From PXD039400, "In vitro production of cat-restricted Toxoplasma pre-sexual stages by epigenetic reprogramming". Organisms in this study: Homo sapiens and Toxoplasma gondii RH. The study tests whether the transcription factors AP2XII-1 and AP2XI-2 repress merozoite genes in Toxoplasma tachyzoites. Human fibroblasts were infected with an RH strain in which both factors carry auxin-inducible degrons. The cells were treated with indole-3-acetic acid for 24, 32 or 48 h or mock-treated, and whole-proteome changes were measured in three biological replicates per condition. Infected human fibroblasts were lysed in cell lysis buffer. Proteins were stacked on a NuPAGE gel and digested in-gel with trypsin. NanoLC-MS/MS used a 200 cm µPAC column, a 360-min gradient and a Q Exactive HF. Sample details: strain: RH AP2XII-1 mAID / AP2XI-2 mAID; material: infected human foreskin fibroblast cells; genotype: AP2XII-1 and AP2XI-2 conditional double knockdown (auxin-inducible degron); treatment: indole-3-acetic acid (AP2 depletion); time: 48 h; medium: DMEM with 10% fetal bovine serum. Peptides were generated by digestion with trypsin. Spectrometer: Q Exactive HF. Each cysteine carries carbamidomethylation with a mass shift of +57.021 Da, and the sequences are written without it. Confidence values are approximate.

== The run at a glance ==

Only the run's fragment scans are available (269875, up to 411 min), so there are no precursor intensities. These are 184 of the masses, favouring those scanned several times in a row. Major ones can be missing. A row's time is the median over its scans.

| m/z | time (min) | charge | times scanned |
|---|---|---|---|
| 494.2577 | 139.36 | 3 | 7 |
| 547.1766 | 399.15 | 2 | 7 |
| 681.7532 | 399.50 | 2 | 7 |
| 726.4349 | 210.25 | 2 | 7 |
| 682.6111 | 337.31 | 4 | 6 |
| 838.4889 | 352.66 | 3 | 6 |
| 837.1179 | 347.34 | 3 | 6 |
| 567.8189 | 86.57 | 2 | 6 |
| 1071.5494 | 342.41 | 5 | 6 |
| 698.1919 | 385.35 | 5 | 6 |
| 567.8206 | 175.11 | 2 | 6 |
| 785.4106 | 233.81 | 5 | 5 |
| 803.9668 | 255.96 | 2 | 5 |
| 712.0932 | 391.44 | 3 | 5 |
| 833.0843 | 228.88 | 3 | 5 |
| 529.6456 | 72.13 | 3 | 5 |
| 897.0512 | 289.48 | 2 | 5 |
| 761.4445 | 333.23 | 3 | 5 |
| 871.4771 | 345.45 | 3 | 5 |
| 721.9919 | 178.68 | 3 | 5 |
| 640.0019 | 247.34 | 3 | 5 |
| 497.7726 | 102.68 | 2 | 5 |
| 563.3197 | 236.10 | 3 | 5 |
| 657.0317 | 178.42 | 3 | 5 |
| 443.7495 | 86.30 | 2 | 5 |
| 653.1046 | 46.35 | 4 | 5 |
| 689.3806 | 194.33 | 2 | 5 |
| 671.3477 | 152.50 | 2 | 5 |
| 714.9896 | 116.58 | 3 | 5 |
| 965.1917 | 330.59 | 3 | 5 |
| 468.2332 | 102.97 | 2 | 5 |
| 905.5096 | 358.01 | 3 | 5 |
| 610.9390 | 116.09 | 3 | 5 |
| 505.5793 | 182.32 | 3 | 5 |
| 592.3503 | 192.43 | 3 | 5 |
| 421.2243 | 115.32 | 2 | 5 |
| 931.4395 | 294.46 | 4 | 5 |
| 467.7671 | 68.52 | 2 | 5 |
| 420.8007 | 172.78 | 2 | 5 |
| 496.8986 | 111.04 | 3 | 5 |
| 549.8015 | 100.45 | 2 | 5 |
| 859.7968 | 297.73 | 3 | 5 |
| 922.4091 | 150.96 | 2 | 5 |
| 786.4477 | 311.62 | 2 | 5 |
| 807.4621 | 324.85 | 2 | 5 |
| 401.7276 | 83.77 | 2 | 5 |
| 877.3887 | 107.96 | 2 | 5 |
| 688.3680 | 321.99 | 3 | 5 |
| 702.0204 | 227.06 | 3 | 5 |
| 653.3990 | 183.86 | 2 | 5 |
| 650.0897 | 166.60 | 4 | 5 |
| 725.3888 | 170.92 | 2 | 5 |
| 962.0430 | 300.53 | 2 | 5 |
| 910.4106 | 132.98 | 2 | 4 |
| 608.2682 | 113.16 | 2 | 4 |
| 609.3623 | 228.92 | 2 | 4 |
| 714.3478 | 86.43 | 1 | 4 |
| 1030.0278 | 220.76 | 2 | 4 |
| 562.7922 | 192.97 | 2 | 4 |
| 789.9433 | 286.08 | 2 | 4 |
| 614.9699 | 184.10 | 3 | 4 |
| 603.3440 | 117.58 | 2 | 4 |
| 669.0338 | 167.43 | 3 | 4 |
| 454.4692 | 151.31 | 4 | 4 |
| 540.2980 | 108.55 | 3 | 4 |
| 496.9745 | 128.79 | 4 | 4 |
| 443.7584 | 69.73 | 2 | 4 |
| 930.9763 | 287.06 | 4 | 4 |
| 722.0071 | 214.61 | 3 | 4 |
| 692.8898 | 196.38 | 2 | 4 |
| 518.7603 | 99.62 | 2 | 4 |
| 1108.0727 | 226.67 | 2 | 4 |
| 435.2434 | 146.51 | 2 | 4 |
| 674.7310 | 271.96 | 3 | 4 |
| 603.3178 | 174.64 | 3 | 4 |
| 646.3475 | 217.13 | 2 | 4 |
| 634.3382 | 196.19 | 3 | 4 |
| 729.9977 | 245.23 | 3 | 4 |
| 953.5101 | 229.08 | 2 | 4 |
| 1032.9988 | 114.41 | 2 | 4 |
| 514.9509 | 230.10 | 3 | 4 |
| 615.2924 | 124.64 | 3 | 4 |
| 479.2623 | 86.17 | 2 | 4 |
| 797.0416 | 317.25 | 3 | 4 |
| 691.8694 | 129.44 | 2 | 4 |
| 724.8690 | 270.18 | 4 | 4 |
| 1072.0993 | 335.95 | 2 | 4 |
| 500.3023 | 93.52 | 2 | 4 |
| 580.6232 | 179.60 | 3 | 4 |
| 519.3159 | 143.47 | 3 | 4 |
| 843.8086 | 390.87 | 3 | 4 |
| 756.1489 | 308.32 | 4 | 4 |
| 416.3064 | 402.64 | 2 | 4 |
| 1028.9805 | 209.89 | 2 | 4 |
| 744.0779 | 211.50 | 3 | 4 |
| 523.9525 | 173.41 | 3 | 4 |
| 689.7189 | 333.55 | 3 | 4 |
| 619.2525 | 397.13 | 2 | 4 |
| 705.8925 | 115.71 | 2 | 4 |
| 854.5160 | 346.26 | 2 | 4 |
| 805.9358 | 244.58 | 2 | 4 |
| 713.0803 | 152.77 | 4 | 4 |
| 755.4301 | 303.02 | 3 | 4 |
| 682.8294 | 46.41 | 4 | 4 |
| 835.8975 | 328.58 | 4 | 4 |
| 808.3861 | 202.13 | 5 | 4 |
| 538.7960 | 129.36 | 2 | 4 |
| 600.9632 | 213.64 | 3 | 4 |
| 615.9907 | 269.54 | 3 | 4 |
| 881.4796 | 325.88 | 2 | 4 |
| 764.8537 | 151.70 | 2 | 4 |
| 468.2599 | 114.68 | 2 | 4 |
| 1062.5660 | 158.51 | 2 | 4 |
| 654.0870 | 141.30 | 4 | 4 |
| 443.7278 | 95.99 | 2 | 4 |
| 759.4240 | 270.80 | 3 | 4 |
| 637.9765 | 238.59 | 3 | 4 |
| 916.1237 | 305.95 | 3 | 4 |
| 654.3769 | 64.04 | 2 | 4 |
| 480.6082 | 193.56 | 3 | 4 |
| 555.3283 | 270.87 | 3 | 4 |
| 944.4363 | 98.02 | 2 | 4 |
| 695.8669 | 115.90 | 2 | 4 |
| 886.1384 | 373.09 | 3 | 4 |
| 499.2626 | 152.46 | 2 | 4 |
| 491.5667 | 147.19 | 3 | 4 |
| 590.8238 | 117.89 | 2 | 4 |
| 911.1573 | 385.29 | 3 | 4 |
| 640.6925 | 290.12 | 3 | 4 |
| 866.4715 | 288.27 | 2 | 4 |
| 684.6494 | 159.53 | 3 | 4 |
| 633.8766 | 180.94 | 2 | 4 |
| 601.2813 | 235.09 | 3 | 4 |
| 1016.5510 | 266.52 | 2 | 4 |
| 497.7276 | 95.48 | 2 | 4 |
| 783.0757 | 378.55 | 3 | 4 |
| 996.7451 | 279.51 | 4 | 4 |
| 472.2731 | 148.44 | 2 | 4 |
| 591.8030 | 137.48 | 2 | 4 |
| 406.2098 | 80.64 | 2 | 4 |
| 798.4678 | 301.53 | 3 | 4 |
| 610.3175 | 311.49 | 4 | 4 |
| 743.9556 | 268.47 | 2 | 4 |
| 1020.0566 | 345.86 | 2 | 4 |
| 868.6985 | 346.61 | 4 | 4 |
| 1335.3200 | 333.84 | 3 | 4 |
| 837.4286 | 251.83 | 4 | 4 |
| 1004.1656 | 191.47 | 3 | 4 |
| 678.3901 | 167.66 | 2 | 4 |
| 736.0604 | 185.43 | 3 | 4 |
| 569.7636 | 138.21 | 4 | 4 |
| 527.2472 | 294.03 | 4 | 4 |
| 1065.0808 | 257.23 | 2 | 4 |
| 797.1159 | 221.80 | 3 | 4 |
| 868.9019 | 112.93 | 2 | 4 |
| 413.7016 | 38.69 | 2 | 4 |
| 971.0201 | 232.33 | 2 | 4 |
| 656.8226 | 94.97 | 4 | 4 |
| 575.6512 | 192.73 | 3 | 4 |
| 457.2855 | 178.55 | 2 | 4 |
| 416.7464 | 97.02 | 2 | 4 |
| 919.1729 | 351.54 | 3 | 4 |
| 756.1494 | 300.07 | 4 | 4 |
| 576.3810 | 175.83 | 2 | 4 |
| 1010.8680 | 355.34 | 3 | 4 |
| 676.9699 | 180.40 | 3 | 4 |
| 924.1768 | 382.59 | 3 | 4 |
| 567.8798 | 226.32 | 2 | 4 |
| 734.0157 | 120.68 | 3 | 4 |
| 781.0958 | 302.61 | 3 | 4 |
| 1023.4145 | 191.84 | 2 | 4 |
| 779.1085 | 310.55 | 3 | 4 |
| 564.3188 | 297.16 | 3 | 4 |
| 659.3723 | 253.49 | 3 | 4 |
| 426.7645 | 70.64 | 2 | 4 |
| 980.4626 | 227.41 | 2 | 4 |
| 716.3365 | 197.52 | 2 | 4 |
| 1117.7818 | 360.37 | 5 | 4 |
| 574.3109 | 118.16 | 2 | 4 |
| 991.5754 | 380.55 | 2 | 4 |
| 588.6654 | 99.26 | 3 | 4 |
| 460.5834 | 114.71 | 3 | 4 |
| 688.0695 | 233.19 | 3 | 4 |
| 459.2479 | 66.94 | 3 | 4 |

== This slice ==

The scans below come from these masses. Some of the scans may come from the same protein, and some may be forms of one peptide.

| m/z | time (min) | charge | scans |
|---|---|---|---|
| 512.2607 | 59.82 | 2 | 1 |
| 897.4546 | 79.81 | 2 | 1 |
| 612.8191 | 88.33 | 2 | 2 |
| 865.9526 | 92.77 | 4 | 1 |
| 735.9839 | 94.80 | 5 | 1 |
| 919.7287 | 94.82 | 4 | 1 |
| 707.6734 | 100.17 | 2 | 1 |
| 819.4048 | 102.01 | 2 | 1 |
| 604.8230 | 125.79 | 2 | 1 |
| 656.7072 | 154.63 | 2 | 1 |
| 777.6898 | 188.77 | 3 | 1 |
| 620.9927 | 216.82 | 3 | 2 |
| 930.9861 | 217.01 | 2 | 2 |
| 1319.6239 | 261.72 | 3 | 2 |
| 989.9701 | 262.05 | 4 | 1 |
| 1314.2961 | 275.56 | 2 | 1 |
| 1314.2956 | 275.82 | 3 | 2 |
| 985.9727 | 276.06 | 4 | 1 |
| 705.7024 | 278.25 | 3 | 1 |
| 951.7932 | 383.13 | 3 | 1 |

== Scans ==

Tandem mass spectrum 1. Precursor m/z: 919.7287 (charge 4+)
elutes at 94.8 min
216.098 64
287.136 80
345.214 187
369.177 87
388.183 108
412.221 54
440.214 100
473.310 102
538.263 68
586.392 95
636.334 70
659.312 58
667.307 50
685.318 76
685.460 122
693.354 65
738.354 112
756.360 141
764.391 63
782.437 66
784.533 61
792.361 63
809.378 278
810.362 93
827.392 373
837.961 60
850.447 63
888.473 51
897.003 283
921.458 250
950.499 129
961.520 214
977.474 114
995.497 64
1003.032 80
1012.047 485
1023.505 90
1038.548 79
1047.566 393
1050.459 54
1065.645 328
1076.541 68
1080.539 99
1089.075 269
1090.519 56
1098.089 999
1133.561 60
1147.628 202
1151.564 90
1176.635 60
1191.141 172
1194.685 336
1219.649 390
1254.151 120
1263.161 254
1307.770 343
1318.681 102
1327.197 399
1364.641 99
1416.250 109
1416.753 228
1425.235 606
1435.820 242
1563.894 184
Assignment: TNATPAEAAPVGASGSVTATETQQQLEGSHVVLKPTK
Assignment confidence: 0.99
Lower-ranked matches: nothing close
Fragment ions: {"216.098": "b2", "287.136": "b3", "345.214": "y3", "369.177": "PAEA internal", "388.183": "b4", "412.221": "PVGAS internal", "440.214": "PAEAA internal", "473.310": "y4", "538.263": "b6-H2O", "586.392": "y5", "667.307": "b7-H2O", "685.318": "b7", "685.460": "y6", "756.360": "b8", "784.533": "y7", "809.378": "b9-H2O", "810.362": "b9-NH3", "827.392": "b9", "837.961": "y15-NH3++", "897.003": "y16++", "950.499": "y28+++", "961.520": "y17++", "1003.032": "y18-H2O++", "1012.047": "y18++", "1023.505": "b11", "1038.548": "y19-H2O++", "1047.566": "y19++", "1065.645": "y10", "1080.539": "b12", "1089.075": "y20-H2O++", "1098.089": "y20++", "1133.561": "b13-H2O", "1147.628": "y21++", "1151.564": "b13", "1191.141": "y22++", "1194.685": "y11", "1219.649": "y23++", "1254.151": "y24-H2O++", "1263.161": "y24++", "1307.770": "y12", "1318.681": "y26-NH3++", "1327.197": "y26++", "1364.641": "b16-H2O", "1416.250": "y28-H2O++", "1416.753": "y28-NH3++", "1435.820": "y13", "1563.894": "y14"}

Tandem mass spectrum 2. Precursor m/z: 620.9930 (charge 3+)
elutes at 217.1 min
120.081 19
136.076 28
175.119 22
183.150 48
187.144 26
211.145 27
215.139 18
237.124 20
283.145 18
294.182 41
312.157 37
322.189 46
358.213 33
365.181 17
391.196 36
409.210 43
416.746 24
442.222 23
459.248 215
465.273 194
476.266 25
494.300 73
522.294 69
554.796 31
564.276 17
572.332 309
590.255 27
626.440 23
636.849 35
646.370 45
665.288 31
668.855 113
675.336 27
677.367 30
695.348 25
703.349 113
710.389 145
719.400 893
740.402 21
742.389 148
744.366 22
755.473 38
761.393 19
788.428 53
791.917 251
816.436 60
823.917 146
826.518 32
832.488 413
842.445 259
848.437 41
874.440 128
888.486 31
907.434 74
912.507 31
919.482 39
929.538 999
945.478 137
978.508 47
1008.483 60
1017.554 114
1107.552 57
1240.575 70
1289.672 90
Assignment: ITYFLDRPDVM(+15.99)SLFK
Assignment confidence: 0.90
Lower-ranked matches: nothing close
Fragment ions: {"120.081": "immonium F", "136.076": "immonium Y", "187.144": "a2", "215.139": "b2", "294.182": "y2", "494.300": "y4", "554.796": "y9++", "636.849": "y11-CH4SO++", "668.855": "y11++", "675.336": "b11-H2O++", "710.389": "y12-CH4SO++", "740.402": "y6", "742.389": "y12++", "791.917": "y13-CH4SO++", "823.917": "y13++", "842.445": "y14-CH4SO++", "874.440": "y14++", "888.486": "y8-CH4SO"}

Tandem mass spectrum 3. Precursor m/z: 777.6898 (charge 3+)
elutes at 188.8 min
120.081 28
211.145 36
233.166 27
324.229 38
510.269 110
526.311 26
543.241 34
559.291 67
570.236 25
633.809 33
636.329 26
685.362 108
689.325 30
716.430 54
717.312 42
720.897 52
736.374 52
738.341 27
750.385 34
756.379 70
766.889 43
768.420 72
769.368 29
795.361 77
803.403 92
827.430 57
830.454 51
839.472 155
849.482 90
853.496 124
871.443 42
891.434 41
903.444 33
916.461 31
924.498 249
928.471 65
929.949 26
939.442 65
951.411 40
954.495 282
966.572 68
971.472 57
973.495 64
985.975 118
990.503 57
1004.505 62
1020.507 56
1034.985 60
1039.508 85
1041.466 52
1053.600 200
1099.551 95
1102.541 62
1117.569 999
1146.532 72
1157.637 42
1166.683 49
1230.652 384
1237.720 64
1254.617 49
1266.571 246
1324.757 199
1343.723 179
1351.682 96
Assignment: unknown

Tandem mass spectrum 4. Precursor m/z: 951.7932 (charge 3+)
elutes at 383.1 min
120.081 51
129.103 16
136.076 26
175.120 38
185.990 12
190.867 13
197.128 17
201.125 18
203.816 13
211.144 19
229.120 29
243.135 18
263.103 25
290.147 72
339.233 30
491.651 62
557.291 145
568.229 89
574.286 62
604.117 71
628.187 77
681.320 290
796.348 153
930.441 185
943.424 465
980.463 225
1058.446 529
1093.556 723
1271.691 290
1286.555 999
Assignment: LDYKPTDFLIDFVDLDFDLYDDR
Assignment confidence: 0.99
Lower-ranked matches: nothing close
Fragment ions: {"120.081": "immonium F", "136.076": "immonium Y", "175.120": "y1", "201.125": "a2", "229.120": "b2", "263.103": "DF internal", "290.147": "y2", "568.229": "y4", "574.286": "PTDFL internal", "681.320": "y5", "796.348": "y6", "943.424": "y7", "980.463": "b8", "1058.446": "y8", "1093.556": "b9", "1286.555": "y10"}

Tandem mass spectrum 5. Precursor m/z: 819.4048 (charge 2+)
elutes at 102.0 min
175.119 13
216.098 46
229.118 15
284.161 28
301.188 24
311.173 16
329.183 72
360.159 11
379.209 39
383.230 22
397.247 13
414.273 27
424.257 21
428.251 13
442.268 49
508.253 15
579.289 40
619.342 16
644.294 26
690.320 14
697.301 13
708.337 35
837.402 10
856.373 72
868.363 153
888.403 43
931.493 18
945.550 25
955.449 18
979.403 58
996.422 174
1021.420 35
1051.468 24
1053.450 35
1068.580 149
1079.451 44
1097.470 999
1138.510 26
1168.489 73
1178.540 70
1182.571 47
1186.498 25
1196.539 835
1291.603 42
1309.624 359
Assignment: SGALLVTQCEAEGFR
Assignment confidence: 0.99
Lower-ranked matches: nothing close
Fragment ions: {"175.119": "y1", "216.098": "b3", "301.188": "a4", "311.173": "b4-H2O", "329.183": "b4", "379.209": "y3", "414.273": "a5", "424.257": "b5-H2O", "442.268": "b5", "508.253": "y4", "579.289": "y5", "690.320": "y6-H2O", "708.337": "y6", "868.363": "y7", "979.403": "y8-NH3", "996.422": "y8", "1079.451": "y9-H2O", "1097.470": "y9", "1196.539": "y10", "1291.603": "y11-H2O", "1309.624": "y11"}

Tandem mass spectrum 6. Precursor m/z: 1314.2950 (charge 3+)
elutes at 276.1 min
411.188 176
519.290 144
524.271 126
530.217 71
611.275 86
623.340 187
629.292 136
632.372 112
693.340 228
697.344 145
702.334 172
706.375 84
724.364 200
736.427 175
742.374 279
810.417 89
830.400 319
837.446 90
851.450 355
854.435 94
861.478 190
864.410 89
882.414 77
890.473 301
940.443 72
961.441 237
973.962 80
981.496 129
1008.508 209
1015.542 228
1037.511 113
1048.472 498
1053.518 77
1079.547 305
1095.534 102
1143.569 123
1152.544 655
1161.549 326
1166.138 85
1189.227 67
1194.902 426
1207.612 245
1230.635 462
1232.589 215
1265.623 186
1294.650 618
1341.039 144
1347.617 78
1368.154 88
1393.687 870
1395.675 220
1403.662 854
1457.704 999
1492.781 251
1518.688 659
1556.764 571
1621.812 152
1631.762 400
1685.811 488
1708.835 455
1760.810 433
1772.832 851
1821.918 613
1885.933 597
Assignment: EQTPPTDLVLDGEDLELESVELDGNALSMHSTETQK
Assignment confidence: 0.90
Lower-ranked matches: nothing close
Fragment ions: {"411.188": "PPTD internal", "524.271": "PPTDL internal", "623.340": "PPTDLV internal", "693.340": "y6", "702.334": "y13++", "830.400": "y7", "864.410": "b8-H2O", "882.414": "b8", "961.441": "y8", "973.962": "y18++", "981.496": "b9", "1048.472": "y9", "1161.549": "y10", "1194.902": "y33+++", "1232.589": "y11", "1395.675": "b13", "1403.662": "y13", "1518.688": "y14", "1631.762": "y15", "1685.811": "y31-H2O++", "1760.810": "y16"}

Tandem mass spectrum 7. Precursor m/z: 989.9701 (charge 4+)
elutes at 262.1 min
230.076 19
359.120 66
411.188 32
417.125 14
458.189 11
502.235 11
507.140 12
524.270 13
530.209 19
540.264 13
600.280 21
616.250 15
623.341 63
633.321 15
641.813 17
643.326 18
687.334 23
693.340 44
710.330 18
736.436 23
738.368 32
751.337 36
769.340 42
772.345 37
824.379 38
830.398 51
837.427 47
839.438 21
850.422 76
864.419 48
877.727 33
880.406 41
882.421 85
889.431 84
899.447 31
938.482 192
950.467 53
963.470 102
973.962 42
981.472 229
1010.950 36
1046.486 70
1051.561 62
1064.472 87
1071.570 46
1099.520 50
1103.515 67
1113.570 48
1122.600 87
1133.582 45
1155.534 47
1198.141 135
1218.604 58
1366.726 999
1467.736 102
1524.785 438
Against scan 6, the neutral mass is about 15.99 Da heavier. Shared peaks include scan 6's b8, y6 and y7. Moved by the same mass, divided by the ion's charge: that scan's y9 to 1064.472, y13++ to 710.330.
Assignment: EQTPPTDLVLDGEDLELESVELDGNALSM(+15.99)HSTETQK
Assignment confidence: 0.90
Lower-ranked matches: nothing close
Fragment ions: {"411.188": "PPTD internal", "417.125": "DGED internal", "524.270": "PPTDL internal", "623.341": "PPTDLV internal", "693.340": "y6", "710.330": "y13++", "751.337": "b7-H2O", "769.340": "b7", "824.379": "y15++", "830.398": "y7", "864.419": "b8-H2O", "880.406": "y16-NH3++", "882.421": "b8", "963.470": "b9-H2O", "973.962": "parent-CH4SO++++", "981.472": "b9", "1046.486": "y19++", "1064.472": "y9"}

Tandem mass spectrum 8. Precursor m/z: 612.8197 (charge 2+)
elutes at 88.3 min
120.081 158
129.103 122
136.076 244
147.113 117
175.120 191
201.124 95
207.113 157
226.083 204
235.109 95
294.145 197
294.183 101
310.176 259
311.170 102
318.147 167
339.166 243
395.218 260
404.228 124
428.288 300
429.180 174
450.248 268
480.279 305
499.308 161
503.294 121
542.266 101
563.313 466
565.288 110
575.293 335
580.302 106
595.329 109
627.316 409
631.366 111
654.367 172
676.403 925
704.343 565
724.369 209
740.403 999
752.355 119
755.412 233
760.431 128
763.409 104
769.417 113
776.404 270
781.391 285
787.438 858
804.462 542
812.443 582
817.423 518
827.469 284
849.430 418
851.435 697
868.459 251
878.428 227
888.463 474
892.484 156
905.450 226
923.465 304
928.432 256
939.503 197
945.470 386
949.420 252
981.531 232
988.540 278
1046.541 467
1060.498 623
Assignment: ENLQLM(+15.99)GLYK
Assignment confidence: 0.99
Lower-ranked matches: nothing close
Fragment ions: {"129.103": "y1-H2O", "136.076": "immonium Y", "147.113": "y1", "226.083": "b2-H2O", "310.176": "y2", "318.147": "LM(+15.99)G internal", "339.166": "b3-H2O", "480.279": "y4", "580.302": "b5-H2O", "627.316": "y5", "676.403": "y6-CH4SO", "740.403": "y6", "804.462": "y7-CH4SO", "851.435": "y7-NH3", "868.459": "y7", "981.531": "y8", "1060.498": "b9-H2O"}

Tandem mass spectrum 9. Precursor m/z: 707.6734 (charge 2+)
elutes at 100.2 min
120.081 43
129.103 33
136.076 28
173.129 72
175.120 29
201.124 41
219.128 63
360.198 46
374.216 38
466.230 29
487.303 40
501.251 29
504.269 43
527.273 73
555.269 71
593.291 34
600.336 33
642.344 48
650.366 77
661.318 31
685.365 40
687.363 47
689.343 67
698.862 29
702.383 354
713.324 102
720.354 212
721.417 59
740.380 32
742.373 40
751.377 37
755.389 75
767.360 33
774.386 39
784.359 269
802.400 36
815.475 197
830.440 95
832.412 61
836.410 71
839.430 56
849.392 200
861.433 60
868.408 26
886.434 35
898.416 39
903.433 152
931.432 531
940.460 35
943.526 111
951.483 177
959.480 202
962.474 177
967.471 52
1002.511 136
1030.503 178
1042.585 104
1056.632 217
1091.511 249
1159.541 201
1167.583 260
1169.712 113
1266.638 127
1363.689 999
Assignment: unidentified
Seems to contain ions of: TVFVGNHPVSETEAYIAQR/3 at m/z 706.69, with y1 175.120, b2 201.124, y3 374.216, y5 650.366, y8 951.483, b11 1167.583, y11 1266.638, y12 1363.689

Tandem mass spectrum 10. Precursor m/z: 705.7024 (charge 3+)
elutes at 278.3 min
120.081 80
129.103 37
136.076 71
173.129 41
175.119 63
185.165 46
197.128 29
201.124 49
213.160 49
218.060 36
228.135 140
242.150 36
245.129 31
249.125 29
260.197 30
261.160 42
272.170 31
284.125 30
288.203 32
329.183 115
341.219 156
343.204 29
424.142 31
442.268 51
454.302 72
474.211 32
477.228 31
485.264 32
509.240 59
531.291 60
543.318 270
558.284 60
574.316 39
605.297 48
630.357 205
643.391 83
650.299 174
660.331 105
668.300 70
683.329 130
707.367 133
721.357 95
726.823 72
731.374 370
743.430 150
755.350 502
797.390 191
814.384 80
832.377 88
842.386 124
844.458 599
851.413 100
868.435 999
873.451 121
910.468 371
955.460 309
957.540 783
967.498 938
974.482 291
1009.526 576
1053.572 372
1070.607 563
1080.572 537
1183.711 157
Assignment: GDSELKDSVQYFLSTVAPR at M+3
Assignment confidence: 0.55
Lower-ranked matches: nothing close
Fragment ions: {"120.081": "immonium F", "136.076": "immonium Y", "175.119": "y1", "272.170": "y2", "343.204": "y3", "543.318": "y5", "630.357": "y6", "743.430": "y7", "832.377": "b8", "1053.572": "y9"}

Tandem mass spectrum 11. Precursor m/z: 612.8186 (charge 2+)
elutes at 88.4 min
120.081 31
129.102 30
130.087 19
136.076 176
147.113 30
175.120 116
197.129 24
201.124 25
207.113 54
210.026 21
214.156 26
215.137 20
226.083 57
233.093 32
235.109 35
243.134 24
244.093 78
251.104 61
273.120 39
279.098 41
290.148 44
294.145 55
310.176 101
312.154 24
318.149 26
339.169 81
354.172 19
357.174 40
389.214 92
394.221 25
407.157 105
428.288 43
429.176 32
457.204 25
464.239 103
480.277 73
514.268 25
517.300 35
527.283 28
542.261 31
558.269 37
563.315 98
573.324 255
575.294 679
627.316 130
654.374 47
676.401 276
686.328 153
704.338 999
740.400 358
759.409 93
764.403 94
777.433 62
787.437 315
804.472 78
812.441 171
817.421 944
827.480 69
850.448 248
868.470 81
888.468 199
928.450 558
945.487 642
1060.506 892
Same precursor as scan 8 and at about the same time. Recurring here: that scan's y1, y2, y4, y5, y6 and y7.
Assignment: ENLQLM(+15.99)GLYK
Assignment confidence: 0.99
Lower-ranked matches: nothing close
Fragment ions: {"129.102": "y1-H2O", "130.087": "y1-NH3", "136.076": "immonium Y", "147.113": "y1", "226.083": "b2-H2O", "244.093": "b2", "310.176": "y2", "318.149": "LM(+15.99)G internal", "339.169": "b3-H2O", "357.174": "b3", "480.277": "y4", "563.315": "y5-CH4SO", "627.316": "y5", "676.401": "y6-CH4SO", "740.400": "y6", "868.470": "y7", "1060.506": "b9-H2O"}

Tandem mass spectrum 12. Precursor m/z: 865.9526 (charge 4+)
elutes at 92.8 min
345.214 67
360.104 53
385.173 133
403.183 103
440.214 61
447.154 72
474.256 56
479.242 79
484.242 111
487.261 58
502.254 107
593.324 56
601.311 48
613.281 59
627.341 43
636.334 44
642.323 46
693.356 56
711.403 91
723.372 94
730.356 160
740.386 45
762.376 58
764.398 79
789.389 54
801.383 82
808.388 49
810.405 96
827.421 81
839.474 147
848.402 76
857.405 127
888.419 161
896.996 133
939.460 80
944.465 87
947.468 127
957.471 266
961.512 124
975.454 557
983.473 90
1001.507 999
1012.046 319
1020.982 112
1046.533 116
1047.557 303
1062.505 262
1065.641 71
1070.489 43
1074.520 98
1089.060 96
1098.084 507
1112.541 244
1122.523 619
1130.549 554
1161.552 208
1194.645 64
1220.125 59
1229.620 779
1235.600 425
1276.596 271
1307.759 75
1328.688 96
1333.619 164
Against scan 1, the neutral mass is about 215.10 Da lighter. The peaks in common include that scan's y3, y10, y12, y16++, y17++, y18++, y19++ and y20++.
Assignment: ATPAEAAPVGASGSVTATETQQQLEGSHVVLKPTK
Assignment confidence: 0.60
Lower-ranked matches: nothing close
Fragment ions: {"345.214": "y3", "896.996": "y16++", "961.512": "y17++", "1012.046": "y18++", "1047.557": "y19++", "1062.505": "b13-H2O", "1065.641": "y10", "1089.060": "y20-H2O++", "1098.084": "y20++", "1307.759": "y12"}

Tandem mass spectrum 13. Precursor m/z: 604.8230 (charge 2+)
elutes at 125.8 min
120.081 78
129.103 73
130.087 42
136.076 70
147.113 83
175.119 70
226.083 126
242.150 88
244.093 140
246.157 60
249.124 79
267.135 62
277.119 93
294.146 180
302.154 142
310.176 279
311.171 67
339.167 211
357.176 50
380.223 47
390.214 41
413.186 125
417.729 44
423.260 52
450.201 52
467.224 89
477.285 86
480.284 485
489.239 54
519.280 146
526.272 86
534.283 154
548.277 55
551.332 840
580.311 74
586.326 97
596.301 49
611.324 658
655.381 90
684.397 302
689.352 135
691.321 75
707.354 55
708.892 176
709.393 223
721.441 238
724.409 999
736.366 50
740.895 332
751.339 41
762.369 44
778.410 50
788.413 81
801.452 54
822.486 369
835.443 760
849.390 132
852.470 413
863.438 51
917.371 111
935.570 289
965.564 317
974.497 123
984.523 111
Compared with scan 11, this peptide measures about 15.99 Da lighter. Recurring here: that scan's b2, b3, y1, y2 and y4. Moved by the same mass: that scan's y5 to 611.324, y6 to 724.409, y7 to 852.470.
Assignment: ENLQLMGLYK
Assignment confidence: 0.99
Lower-ranked matches: nothing close
Fragment ions: {"129.103": "y1-H2O", "130.087": "y1-NH3", "136.076": "immonium Y", "147.113": "y1", "226.083": "b2-H2O", "242.150": "LQ internal", "244.093": "b2", "302.154": "LMG internal", "310.176": "y2", "339.167": "b3-H2O", "357.176": "b3", "423.260": "y3", "467.224": "b4-H2O", "480.284": "y4", "580.311": "b5-H2O", "611.324": "y5", "724.409": "y6", "835.443": "y7-NH3", "852.470": "y7", "965.564": "y8"}

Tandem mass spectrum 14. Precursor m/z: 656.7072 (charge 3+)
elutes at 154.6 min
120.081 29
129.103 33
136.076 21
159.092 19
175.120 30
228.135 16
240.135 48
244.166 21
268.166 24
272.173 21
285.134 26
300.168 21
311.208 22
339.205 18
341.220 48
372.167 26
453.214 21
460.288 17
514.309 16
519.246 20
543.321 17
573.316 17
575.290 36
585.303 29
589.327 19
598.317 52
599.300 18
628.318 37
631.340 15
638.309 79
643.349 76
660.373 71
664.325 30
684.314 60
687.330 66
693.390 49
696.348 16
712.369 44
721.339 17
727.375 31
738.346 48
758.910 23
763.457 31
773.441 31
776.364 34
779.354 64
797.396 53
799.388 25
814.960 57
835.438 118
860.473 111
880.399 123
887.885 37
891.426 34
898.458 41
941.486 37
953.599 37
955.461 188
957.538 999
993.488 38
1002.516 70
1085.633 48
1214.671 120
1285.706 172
Assignment: APAVLMVAEKPSIAETIAR at M+1
Assignment confidence: 0.90
Lower-ranked matches: nothing close
Fragment ions: {"175.120": "y1", "240.135": "b3", "268.166": "PAV internal", "311.208": "a4", "339.205": "b4", "460.288": "y4", "543.321": "y10++", "589.327": "y5", "599.300": "PSIAET internal", "643.349": "y12++", "660.373": "y6", "773.441": "y7", "814.960": "y15++", "860.473": "y8", "957.538": "y9", "1085.633": "y10", "1214.671": "y11", "1285.706": "y12"}

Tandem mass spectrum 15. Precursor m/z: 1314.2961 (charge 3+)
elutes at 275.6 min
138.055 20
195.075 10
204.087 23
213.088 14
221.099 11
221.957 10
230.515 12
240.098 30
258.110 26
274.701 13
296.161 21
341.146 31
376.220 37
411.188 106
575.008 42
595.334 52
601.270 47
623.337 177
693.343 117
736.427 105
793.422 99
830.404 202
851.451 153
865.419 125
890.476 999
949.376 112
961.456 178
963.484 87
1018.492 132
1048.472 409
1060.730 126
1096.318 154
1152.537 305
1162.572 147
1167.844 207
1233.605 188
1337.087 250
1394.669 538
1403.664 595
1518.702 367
The same precursor as scan 6. Shared peaks include that scan's y6, y7, y9, y13 and y14.
Assignment: EQTPPTDLVLDGEDLELESVELDGNALSMHSTETQK
Assignment confidence: 0.60
Lower-ranked matches: nothing close
Fragment ions: {"240.098": "b2-H2O", "258.110": "b2", "296.161": "TPP internal", "341.146": "b3-H2O", "376.220": "y3", "411.188": "PPTD internal", "693.343": "y6", "830.404": "y7", "963.484": "b9-H2O", "1048.472": "y9", "1403.664": "y13", "1518.702": "y14"}

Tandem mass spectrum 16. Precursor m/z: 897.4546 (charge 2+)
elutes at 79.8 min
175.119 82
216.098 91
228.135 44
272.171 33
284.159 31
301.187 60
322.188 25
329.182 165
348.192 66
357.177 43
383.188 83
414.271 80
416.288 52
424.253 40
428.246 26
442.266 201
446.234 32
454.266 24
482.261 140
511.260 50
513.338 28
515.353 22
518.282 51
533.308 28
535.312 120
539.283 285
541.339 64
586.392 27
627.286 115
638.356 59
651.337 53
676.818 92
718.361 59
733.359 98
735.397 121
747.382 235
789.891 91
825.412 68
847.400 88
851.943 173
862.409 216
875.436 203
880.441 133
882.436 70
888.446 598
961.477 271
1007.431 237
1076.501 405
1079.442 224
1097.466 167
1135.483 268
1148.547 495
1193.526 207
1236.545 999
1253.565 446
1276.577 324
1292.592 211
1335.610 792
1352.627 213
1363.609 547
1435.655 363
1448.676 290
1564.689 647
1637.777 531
Relative to scan 5, this peptide measures about 156.10 Da heavier. Recurring here: that scan's b3, b4, b5 and y1. Shifted by that mass: scan 5's y3 to 535.312 (y4 here), y5 to 735.397 (y6 here), y9 to 1253.565 (y10 here), y10 to 1352.627 (y11 here).
Assignment: SGALLVTQCEAEGFRR
Assignment confidence: 0.99
Lower-ranked matches: nothing close
Fragment ions: {"175.119": "y1", "216.098": "b3", "301.187": "a4", "329.182": "b4", "414.271": "a5", "424.253": "b5-H2O", "442.266": "b5", "513.338": "a6", "518.282": "y4-NH3", "535.312": "y4", "541.339": "b6", "627.286": "y10++", "676.818": "y11++", "718.361": "y6-NH3", "733.359": "y12++", "735.397": "y6", "789.891": "y13++", "825.412": "y14++", "847.400": "y7-NH3", "888.446": "parent-H2O++", "1007.431": "y8-NH3", "1135.483": "y9-NH3", "1236.545": "y10-NH3", "1253.565": "y10", "1335.610": "y11-NH3", "1352.627": "y11", "1448.676": "y12-NH3"}
Probably co-isolated: VQEASEADVDMAVEAAR/2 at m/z 895.92, with b2 228.135, b3 357.177, y4 446.234, y7 747.382, y8 862.409, y9 961.477, y10 1076.501, y12 1276.577, y13 1363.609

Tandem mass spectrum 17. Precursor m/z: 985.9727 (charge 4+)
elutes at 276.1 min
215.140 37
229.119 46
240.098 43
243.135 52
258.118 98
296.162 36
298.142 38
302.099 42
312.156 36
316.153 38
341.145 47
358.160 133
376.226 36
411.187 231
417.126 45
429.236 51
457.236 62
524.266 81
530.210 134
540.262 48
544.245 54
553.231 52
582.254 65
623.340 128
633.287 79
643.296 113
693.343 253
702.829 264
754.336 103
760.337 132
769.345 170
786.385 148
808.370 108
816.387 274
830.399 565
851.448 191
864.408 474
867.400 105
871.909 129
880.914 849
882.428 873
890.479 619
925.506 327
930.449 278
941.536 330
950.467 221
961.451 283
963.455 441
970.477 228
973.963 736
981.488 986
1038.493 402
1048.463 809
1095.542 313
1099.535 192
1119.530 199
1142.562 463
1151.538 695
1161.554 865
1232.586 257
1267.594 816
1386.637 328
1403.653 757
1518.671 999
Same neutral mass as scan 6, at another charge and at about the same time. Recurring here: that scan's y7, y8, y9, y10, y11, y13, y14 and y18++.
Assignment: EQTPPTDLVLDGEDLELESVELDGNALSMHSTETQK
Assignment confidence: 0.90
Lower-ranked matches: nothing close
Fragment ions: {"215.140": "LE-CO internal", "229.119": "DL internal", "240.098": "b2-H2O", "243.135": "LE internal", "296.162": "TPP internal", "298.142": "ESV-H2O internal", "302.099": "DGE internal", "316.153": "ESV internal", "341.145": "b3-H2O", "358.160": "EDL internal", "376.226": "y3", "411.187": "PPTD internal", "417.126": "DGED internal", "429.236": "TDLV internal", "623.340": "PPTDLV internal", "693.343": "y6", "769.345": "b7", "816.387": "y15++", "830.399": "y7", "864.408": "b8-H2O", "871.909": "y16-H2O++", "880.914": "y16++", "882.428": "b8", "930.449": "y17++", "961.451": "y8", "973.963": "y18++", "981.488": "b9", "1038.493": "y19++", "1048.463": "y9", "1161.554": "y10", "1232.586": "y11", "1386.637": "y13-NH3", "1403.653": "y13", "1518.671": "y14"}

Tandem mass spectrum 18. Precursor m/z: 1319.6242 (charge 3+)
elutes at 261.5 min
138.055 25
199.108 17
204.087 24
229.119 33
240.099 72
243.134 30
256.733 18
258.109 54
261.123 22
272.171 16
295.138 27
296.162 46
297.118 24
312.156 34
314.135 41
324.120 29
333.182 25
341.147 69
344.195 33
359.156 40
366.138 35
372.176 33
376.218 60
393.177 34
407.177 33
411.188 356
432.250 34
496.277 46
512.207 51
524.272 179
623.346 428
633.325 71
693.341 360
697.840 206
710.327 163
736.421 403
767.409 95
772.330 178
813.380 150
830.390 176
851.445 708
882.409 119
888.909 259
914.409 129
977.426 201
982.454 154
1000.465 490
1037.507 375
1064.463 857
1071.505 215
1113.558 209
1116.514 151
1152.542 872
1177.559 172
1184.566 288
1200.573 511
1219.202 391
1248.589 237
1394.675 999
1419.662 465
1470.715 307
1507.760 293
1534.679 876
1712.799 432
The same neutral mass as scan 7, at another charge. Recurring here: scan 7's b8, y6, y7, y9 and y13++.
Assignment: EQTPPTDLVLDGEDLELESVELDGNALSM(+15.99)HSTETQK
Assignment confidence: 0.90
Lower-ranked matches: nothing close
Fragment ions: {"240.099": "b2-H2O", "258.109": "b2", "296.162": "TPP internal", "314.135": "PTD internal", "341.147": "b3-H2O", "359.156": "b3", "372.176": "ELE internal", "376.218": "y3", "411.188": "PPTD internal", "524.272": "PPTDL internal", "693.341": "y6", "710.327": "y13++", "813.380": "y7-NH3", "830.390": "y7", "882.409": "b8", "888.909": "y16++", "977.426": "y8", "1000.465": "y9-CH4SO", "1064.463": "y9", "1113.558": "y10-CH4SO", "1177.559": "y10", "1248.589": "y11", "1419.662": "y13", "1534.679": "y14", "1712.799": "y16-CH4SO"}

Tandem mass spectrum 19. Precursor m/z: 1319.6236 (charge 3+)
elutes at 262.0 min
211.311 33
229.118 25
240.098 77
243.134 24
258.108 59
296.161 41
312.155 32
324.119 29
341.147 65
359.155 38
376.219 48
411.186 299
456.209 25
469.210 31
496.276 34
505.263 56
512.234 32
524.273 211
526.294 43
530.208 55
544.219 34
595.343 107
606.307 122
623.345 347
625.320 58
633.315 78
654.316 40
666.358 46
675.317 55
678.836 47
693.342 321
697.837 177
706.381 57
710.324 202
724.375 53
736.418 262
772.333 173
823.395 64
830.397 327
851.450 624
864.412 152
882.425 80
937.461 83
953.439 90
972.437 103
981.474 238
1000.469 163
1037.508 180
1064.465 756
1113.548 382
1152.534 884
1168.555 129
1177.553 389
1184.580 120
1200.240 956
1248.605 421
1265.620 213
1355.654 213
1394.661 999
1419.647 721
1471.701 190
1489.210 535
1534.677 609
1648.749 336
The same precursor as scan 18. Recurring here: that scan's y6, y7, y9, y10, y11, y13, y13++ and y14.
Assignment: EQTPPTDLVLDGEDLELESVELDGNALSM(+15.99)HSTETQK
Assignment confidence: 0.90
Lower-ranked matches: nothing close
Fragment ions: {"240.098": "b2-H2O", "258.108": "b2", "296.161": "TPP internal", "341.147": "b3-H2O", "359.155": "b3", "376.219": "y3", "411.186": "PPTD internal", "456.209": "b4", "505.263": "y4", "524.273": "PPTDL internal", "606.307": "y5", "654.316": "b6", "693.342": "y6", "710.324": "y13++", "830.397": "y7", "864.412": "b8-H2O", "882.425": "b8", "981.474": "b9", "1000.469": "y9-CH4SO", "1064.465": "y9", "1113.548": "y10-CH4SO", "1177.553": "y10", "1200.240": "y33+++", "1248.605": "y11", "1355.654": "y13-CH4SO", "1419.647": "y13", "1534.677": "y14"}

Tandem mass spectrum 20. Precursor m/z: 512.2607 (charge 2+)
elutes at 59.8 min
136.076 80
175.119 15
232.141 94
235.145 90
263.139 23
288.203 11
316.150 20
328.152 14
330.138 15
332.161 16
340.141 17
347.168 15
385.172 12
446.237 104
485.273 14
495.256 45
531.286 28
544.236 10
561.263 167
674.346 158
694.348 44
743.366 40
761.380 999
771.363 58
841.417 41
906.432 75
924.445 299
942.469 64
Assignment: VYSLDVDGR
Assignment confidence: 0.99
Lower-ranked matches: nothing close
Fragment ions: {"136.076": "immonium Y", "175.119": "y1", "232.141": "y2", "235.145": "a2", "263.139": "b2", "316.150": "SLD internal", "330.138": "y3-NH3", "332.161": "b3-H2O", "347.168": "y3", "446.237": "y4", "544.236": "y5-NH3", "561.263": "y5", "674.346": "y6", "743.366": "y7-H2O", "761.380": "y7", "906.432": "y8-H2O", "924.445": "y8"}

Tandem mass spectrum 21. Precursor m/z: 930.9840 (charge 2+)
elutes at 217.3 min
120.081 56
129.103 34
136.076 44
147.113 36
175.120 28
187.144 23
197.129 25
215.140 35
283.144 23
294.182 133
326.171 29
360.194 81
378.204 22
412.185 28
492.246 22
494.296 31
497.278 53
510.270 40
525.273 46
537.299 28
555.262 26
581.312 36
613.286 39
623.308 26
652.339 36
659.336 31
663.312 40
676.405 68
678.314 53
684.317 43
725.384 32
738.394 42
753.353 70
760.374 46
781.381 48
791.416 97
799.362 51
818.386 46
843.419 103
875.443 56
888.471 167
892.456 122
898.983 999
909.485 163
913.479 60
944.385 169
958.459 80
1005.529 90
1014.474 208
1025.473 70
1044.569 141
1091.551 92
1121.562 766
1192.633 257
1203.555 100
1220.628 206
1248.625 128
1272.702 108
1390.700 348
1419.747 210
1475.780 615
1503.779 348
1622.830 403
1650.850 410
The same neutral mass as scan 2, in a different charge state and at about the same time. Shared peaks include scan 2's b2, y2 and y4.
Assignment: ITYFLDRPDVM(+15.99)SLFK
Assignment confidence: 0.99
Lower-ranked matches: nothing close
Fragment ions: {"120.081": "immonium F", "129.103": "y1-H2O", "136.076": "immonium Y", "147.113": "y1", "187.144": "a2", "197.129": "b2-H2O", "215.140": "b2", "294.182": "y2", "360.194": "b3-H2O", "378.204": "b3", "412.185": "TYF internal", "494.296": "y4", "497.278": "a4", "525.273": "b4", "676.405": "y6-CH4SO", "892.456": "b7-NH3", "898.983": "parent-CH4SO++", "909.485": "b7", "1091.551": "y9-NH3", "1121.562": "b9", "1192.633": "a10", "1220.628": "b10", "1272.702": "y11-CH4SO", "1390.700": "b12-CH4SO", "1503.779": "b13-CH4SO", "1650.850": "b14-CH4SO"}

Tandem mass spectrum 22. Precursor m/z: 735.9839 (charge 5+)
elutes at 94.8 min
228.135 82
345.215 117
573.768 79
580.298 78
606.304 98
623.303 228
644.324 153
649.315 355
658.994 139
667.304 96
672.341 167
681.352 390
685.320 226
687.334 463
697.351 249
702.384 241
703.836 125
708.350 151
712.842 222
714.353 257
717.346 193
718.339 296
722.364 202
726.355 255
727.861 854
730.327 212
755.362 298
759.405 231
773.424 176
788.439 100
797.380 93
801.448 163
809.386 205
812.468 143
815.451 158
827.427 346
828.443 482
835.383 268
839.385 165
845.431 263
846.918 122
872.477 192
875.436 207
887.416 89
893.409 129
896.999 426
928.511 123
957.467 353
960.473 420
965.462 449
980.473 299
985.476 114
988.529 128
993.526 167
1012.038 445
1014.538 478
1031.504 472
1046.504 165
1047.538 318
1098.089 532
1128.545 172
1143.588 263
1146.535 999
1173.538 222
The same neutral mass as scan 1, at another charge and at about the same time. Shared peaks include scan 1's b7, y3, y16++, y18++ and y20++.
Assignment: TNATPAEAAPVGASGSVTATETQQQLEGSHVVLKPTK
Assignment confidence: 0.60
Lower-ranked matches: nothing close
Fragment ions: {"345.215": "y3", "667.304": "b7-H2O", "685.320": "b7", "809.386": "b9-H2O", "896.999": "y16++", "1012.038": "y18++", "1098.089": "y20++", "1143.588": "b35+++"}

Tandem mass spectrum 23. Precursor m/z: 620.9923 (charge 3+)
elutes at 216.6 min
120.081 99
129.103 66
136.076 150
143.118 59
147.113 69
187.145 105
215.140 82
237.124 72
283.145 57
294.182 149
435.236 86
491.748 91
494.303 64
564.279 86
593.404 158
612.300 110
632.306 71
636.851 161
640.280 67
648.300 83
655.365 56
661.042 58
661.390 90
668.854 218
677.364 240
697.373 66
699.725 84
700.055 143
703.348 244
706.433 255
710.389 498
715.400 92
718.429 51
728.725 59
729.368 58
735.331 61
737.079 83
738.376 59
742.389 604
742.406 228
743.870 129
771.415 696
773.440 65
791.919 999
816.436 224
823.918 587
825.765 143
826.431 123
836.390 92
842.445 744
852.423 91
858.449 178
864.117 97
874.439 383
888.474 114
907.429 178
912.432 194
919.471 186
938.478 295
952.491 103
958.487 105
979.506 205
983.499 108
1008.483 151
The same neutral mass as scan 21, in a different charge state. Shared peaks include scan 21's b2, y1, y2 and y4.
Assignment: ITYFLDRPDVM(+15.99)SLFK
Assignment confidence: 0.99
Lower-ranked matches: nothing close
Fragment ions: {"120.081": "immonium F", "129.103": "y1-H2O", "136.076": "immonium Y", "147.113": "y1", "187.145": "a2", "215.140": "b2", "294.182": "y2", "494.303": "y4", "612.300": "y10++", "636.851": "y11-CH4SO++", "668.854": "y11++", "710.389": "y12-CH4SO++", "742.389": "y12++", "791.919": "y13-CH4SO++", "823.918": "y13++", "842.445": "y14-CH4SO++", "874.439": "y14++", "952.491": "y8"}

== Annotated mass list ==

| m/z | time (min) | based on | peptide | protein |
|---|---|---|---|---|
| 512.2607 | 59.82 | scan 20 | VYSLDVDGR | Putative aminopeptidase N (A0A7J6K0L4) |
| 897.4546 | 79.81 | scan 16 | SGALLVTQCEAEGFRR | Putative aminopeptidase N (A0A7J6K0L4) |
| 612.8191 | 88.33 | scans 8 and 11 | ENLQLM(+15.99)GLYK | Putative aminopeptidase N (A0A7J6K0L4) |
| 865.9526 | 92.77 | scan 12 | ATPAEAAPVGASGSVTATETQQQLEGSHVVLKPTK (uncertain) | Putative aminopeptidase N (A0A7J6K0L4), if the peptide is right |
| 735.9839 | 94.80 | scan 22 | TNATPAEAAPVGASGSVTATETQQQLEGSHVVLKPTK (uncertain) | Putative aminopeptidase N (A0A7J6K0L4), if the peptide is right |
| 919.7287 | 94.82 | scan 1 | TNATPAEAAPVGASGSVTATETQQQLEGSHVVLKPTK | Putative aminopeptidase N (A0A7J6K0L4) |
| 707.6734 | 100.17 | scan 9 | unknown | - |
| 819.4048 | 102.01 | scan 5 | SGALLVTQCEAEGFR | Putative aminopeptidase N (A0A7J6K0L4) |
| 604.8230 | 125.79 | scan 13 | ENLQLMGLYK | Putative aminopeptidase N (A0A7J6K0L4) |
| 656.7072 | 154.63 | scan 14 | APAVLMVAEKPSIAETIAR at M+1 | DNA topoisomerase (V4YZV7) |
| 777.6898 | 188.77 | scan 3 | unknown | - |
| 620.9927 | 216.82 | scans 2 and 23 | ITYFLDRPDVM(+15.99)SLFK | Putative aminopeptidase N (A0A7J6K0L4) |
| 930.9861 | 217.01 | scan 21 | ITYFLDRPDVM(+15.99)SLFK | Putative aminopeptidase N (A0A7J6K0L4) |
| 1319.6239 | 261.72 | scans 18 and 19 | EQTPPTDLVLDGEDLELESVELDGNALSM(+15.99)HSTETQK | Putative aminopeptidase N (A0A7J6K0L4) |
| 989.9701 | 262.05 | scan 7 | EQTPPTDLVLDGEDLELESVELDGNALSM(+15.99)HSTETQK | Putative aminopeptidase N (A0A7J6K0L4) |
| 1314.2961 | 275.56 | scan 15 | EQTPPTDLVLDGEDLELESVELDGNALSMHSTETQK (uncertain) | Putative aminopeptidase N (A0A7J6K0L4), if the peptide is right |
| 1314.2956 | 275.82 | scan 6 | EQTPPTDLVLDGEDLELESVELDGNALSMHSTETQK | Putative aminopeptidase N (A0A7J6K0L4) |
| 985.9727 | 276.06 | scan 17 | EQTPPTDLVLDGEDLELESVELDGNALSMHSTETQK | Putative aminopeptidase N (A0A7J6K0L4) |
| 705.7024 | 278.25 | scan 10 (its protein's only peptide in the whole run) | GDSELKDSVQYFLSTVAPR at M+3 (uncertain) | Zinc finger (CCCH type) motif-containing protein (A0A125YMR2), if the peptide is right (rests on one peptide) |
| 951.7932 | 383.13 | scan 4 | LDYKPTDFLIDFVDLDFDLYDDR | Putative aminopeptidase N (A0A7J6K0L4) |

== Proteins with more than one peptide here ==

- Scans 1, 2, 4, 5, 6, 7, 8, 11, 13, 16, 17, 18, 19, 20, 21 and 23: 8 peptides of Putative aminopeptidase N (TGRH88_044150, A0A7J6K0L4, Toxoplasma gondii). These scans cover residues 482-518, 526-548, 561-596, 602-610 and 638-678 of its 1419 residues. Scans 12, 15 and 22 may belong here too.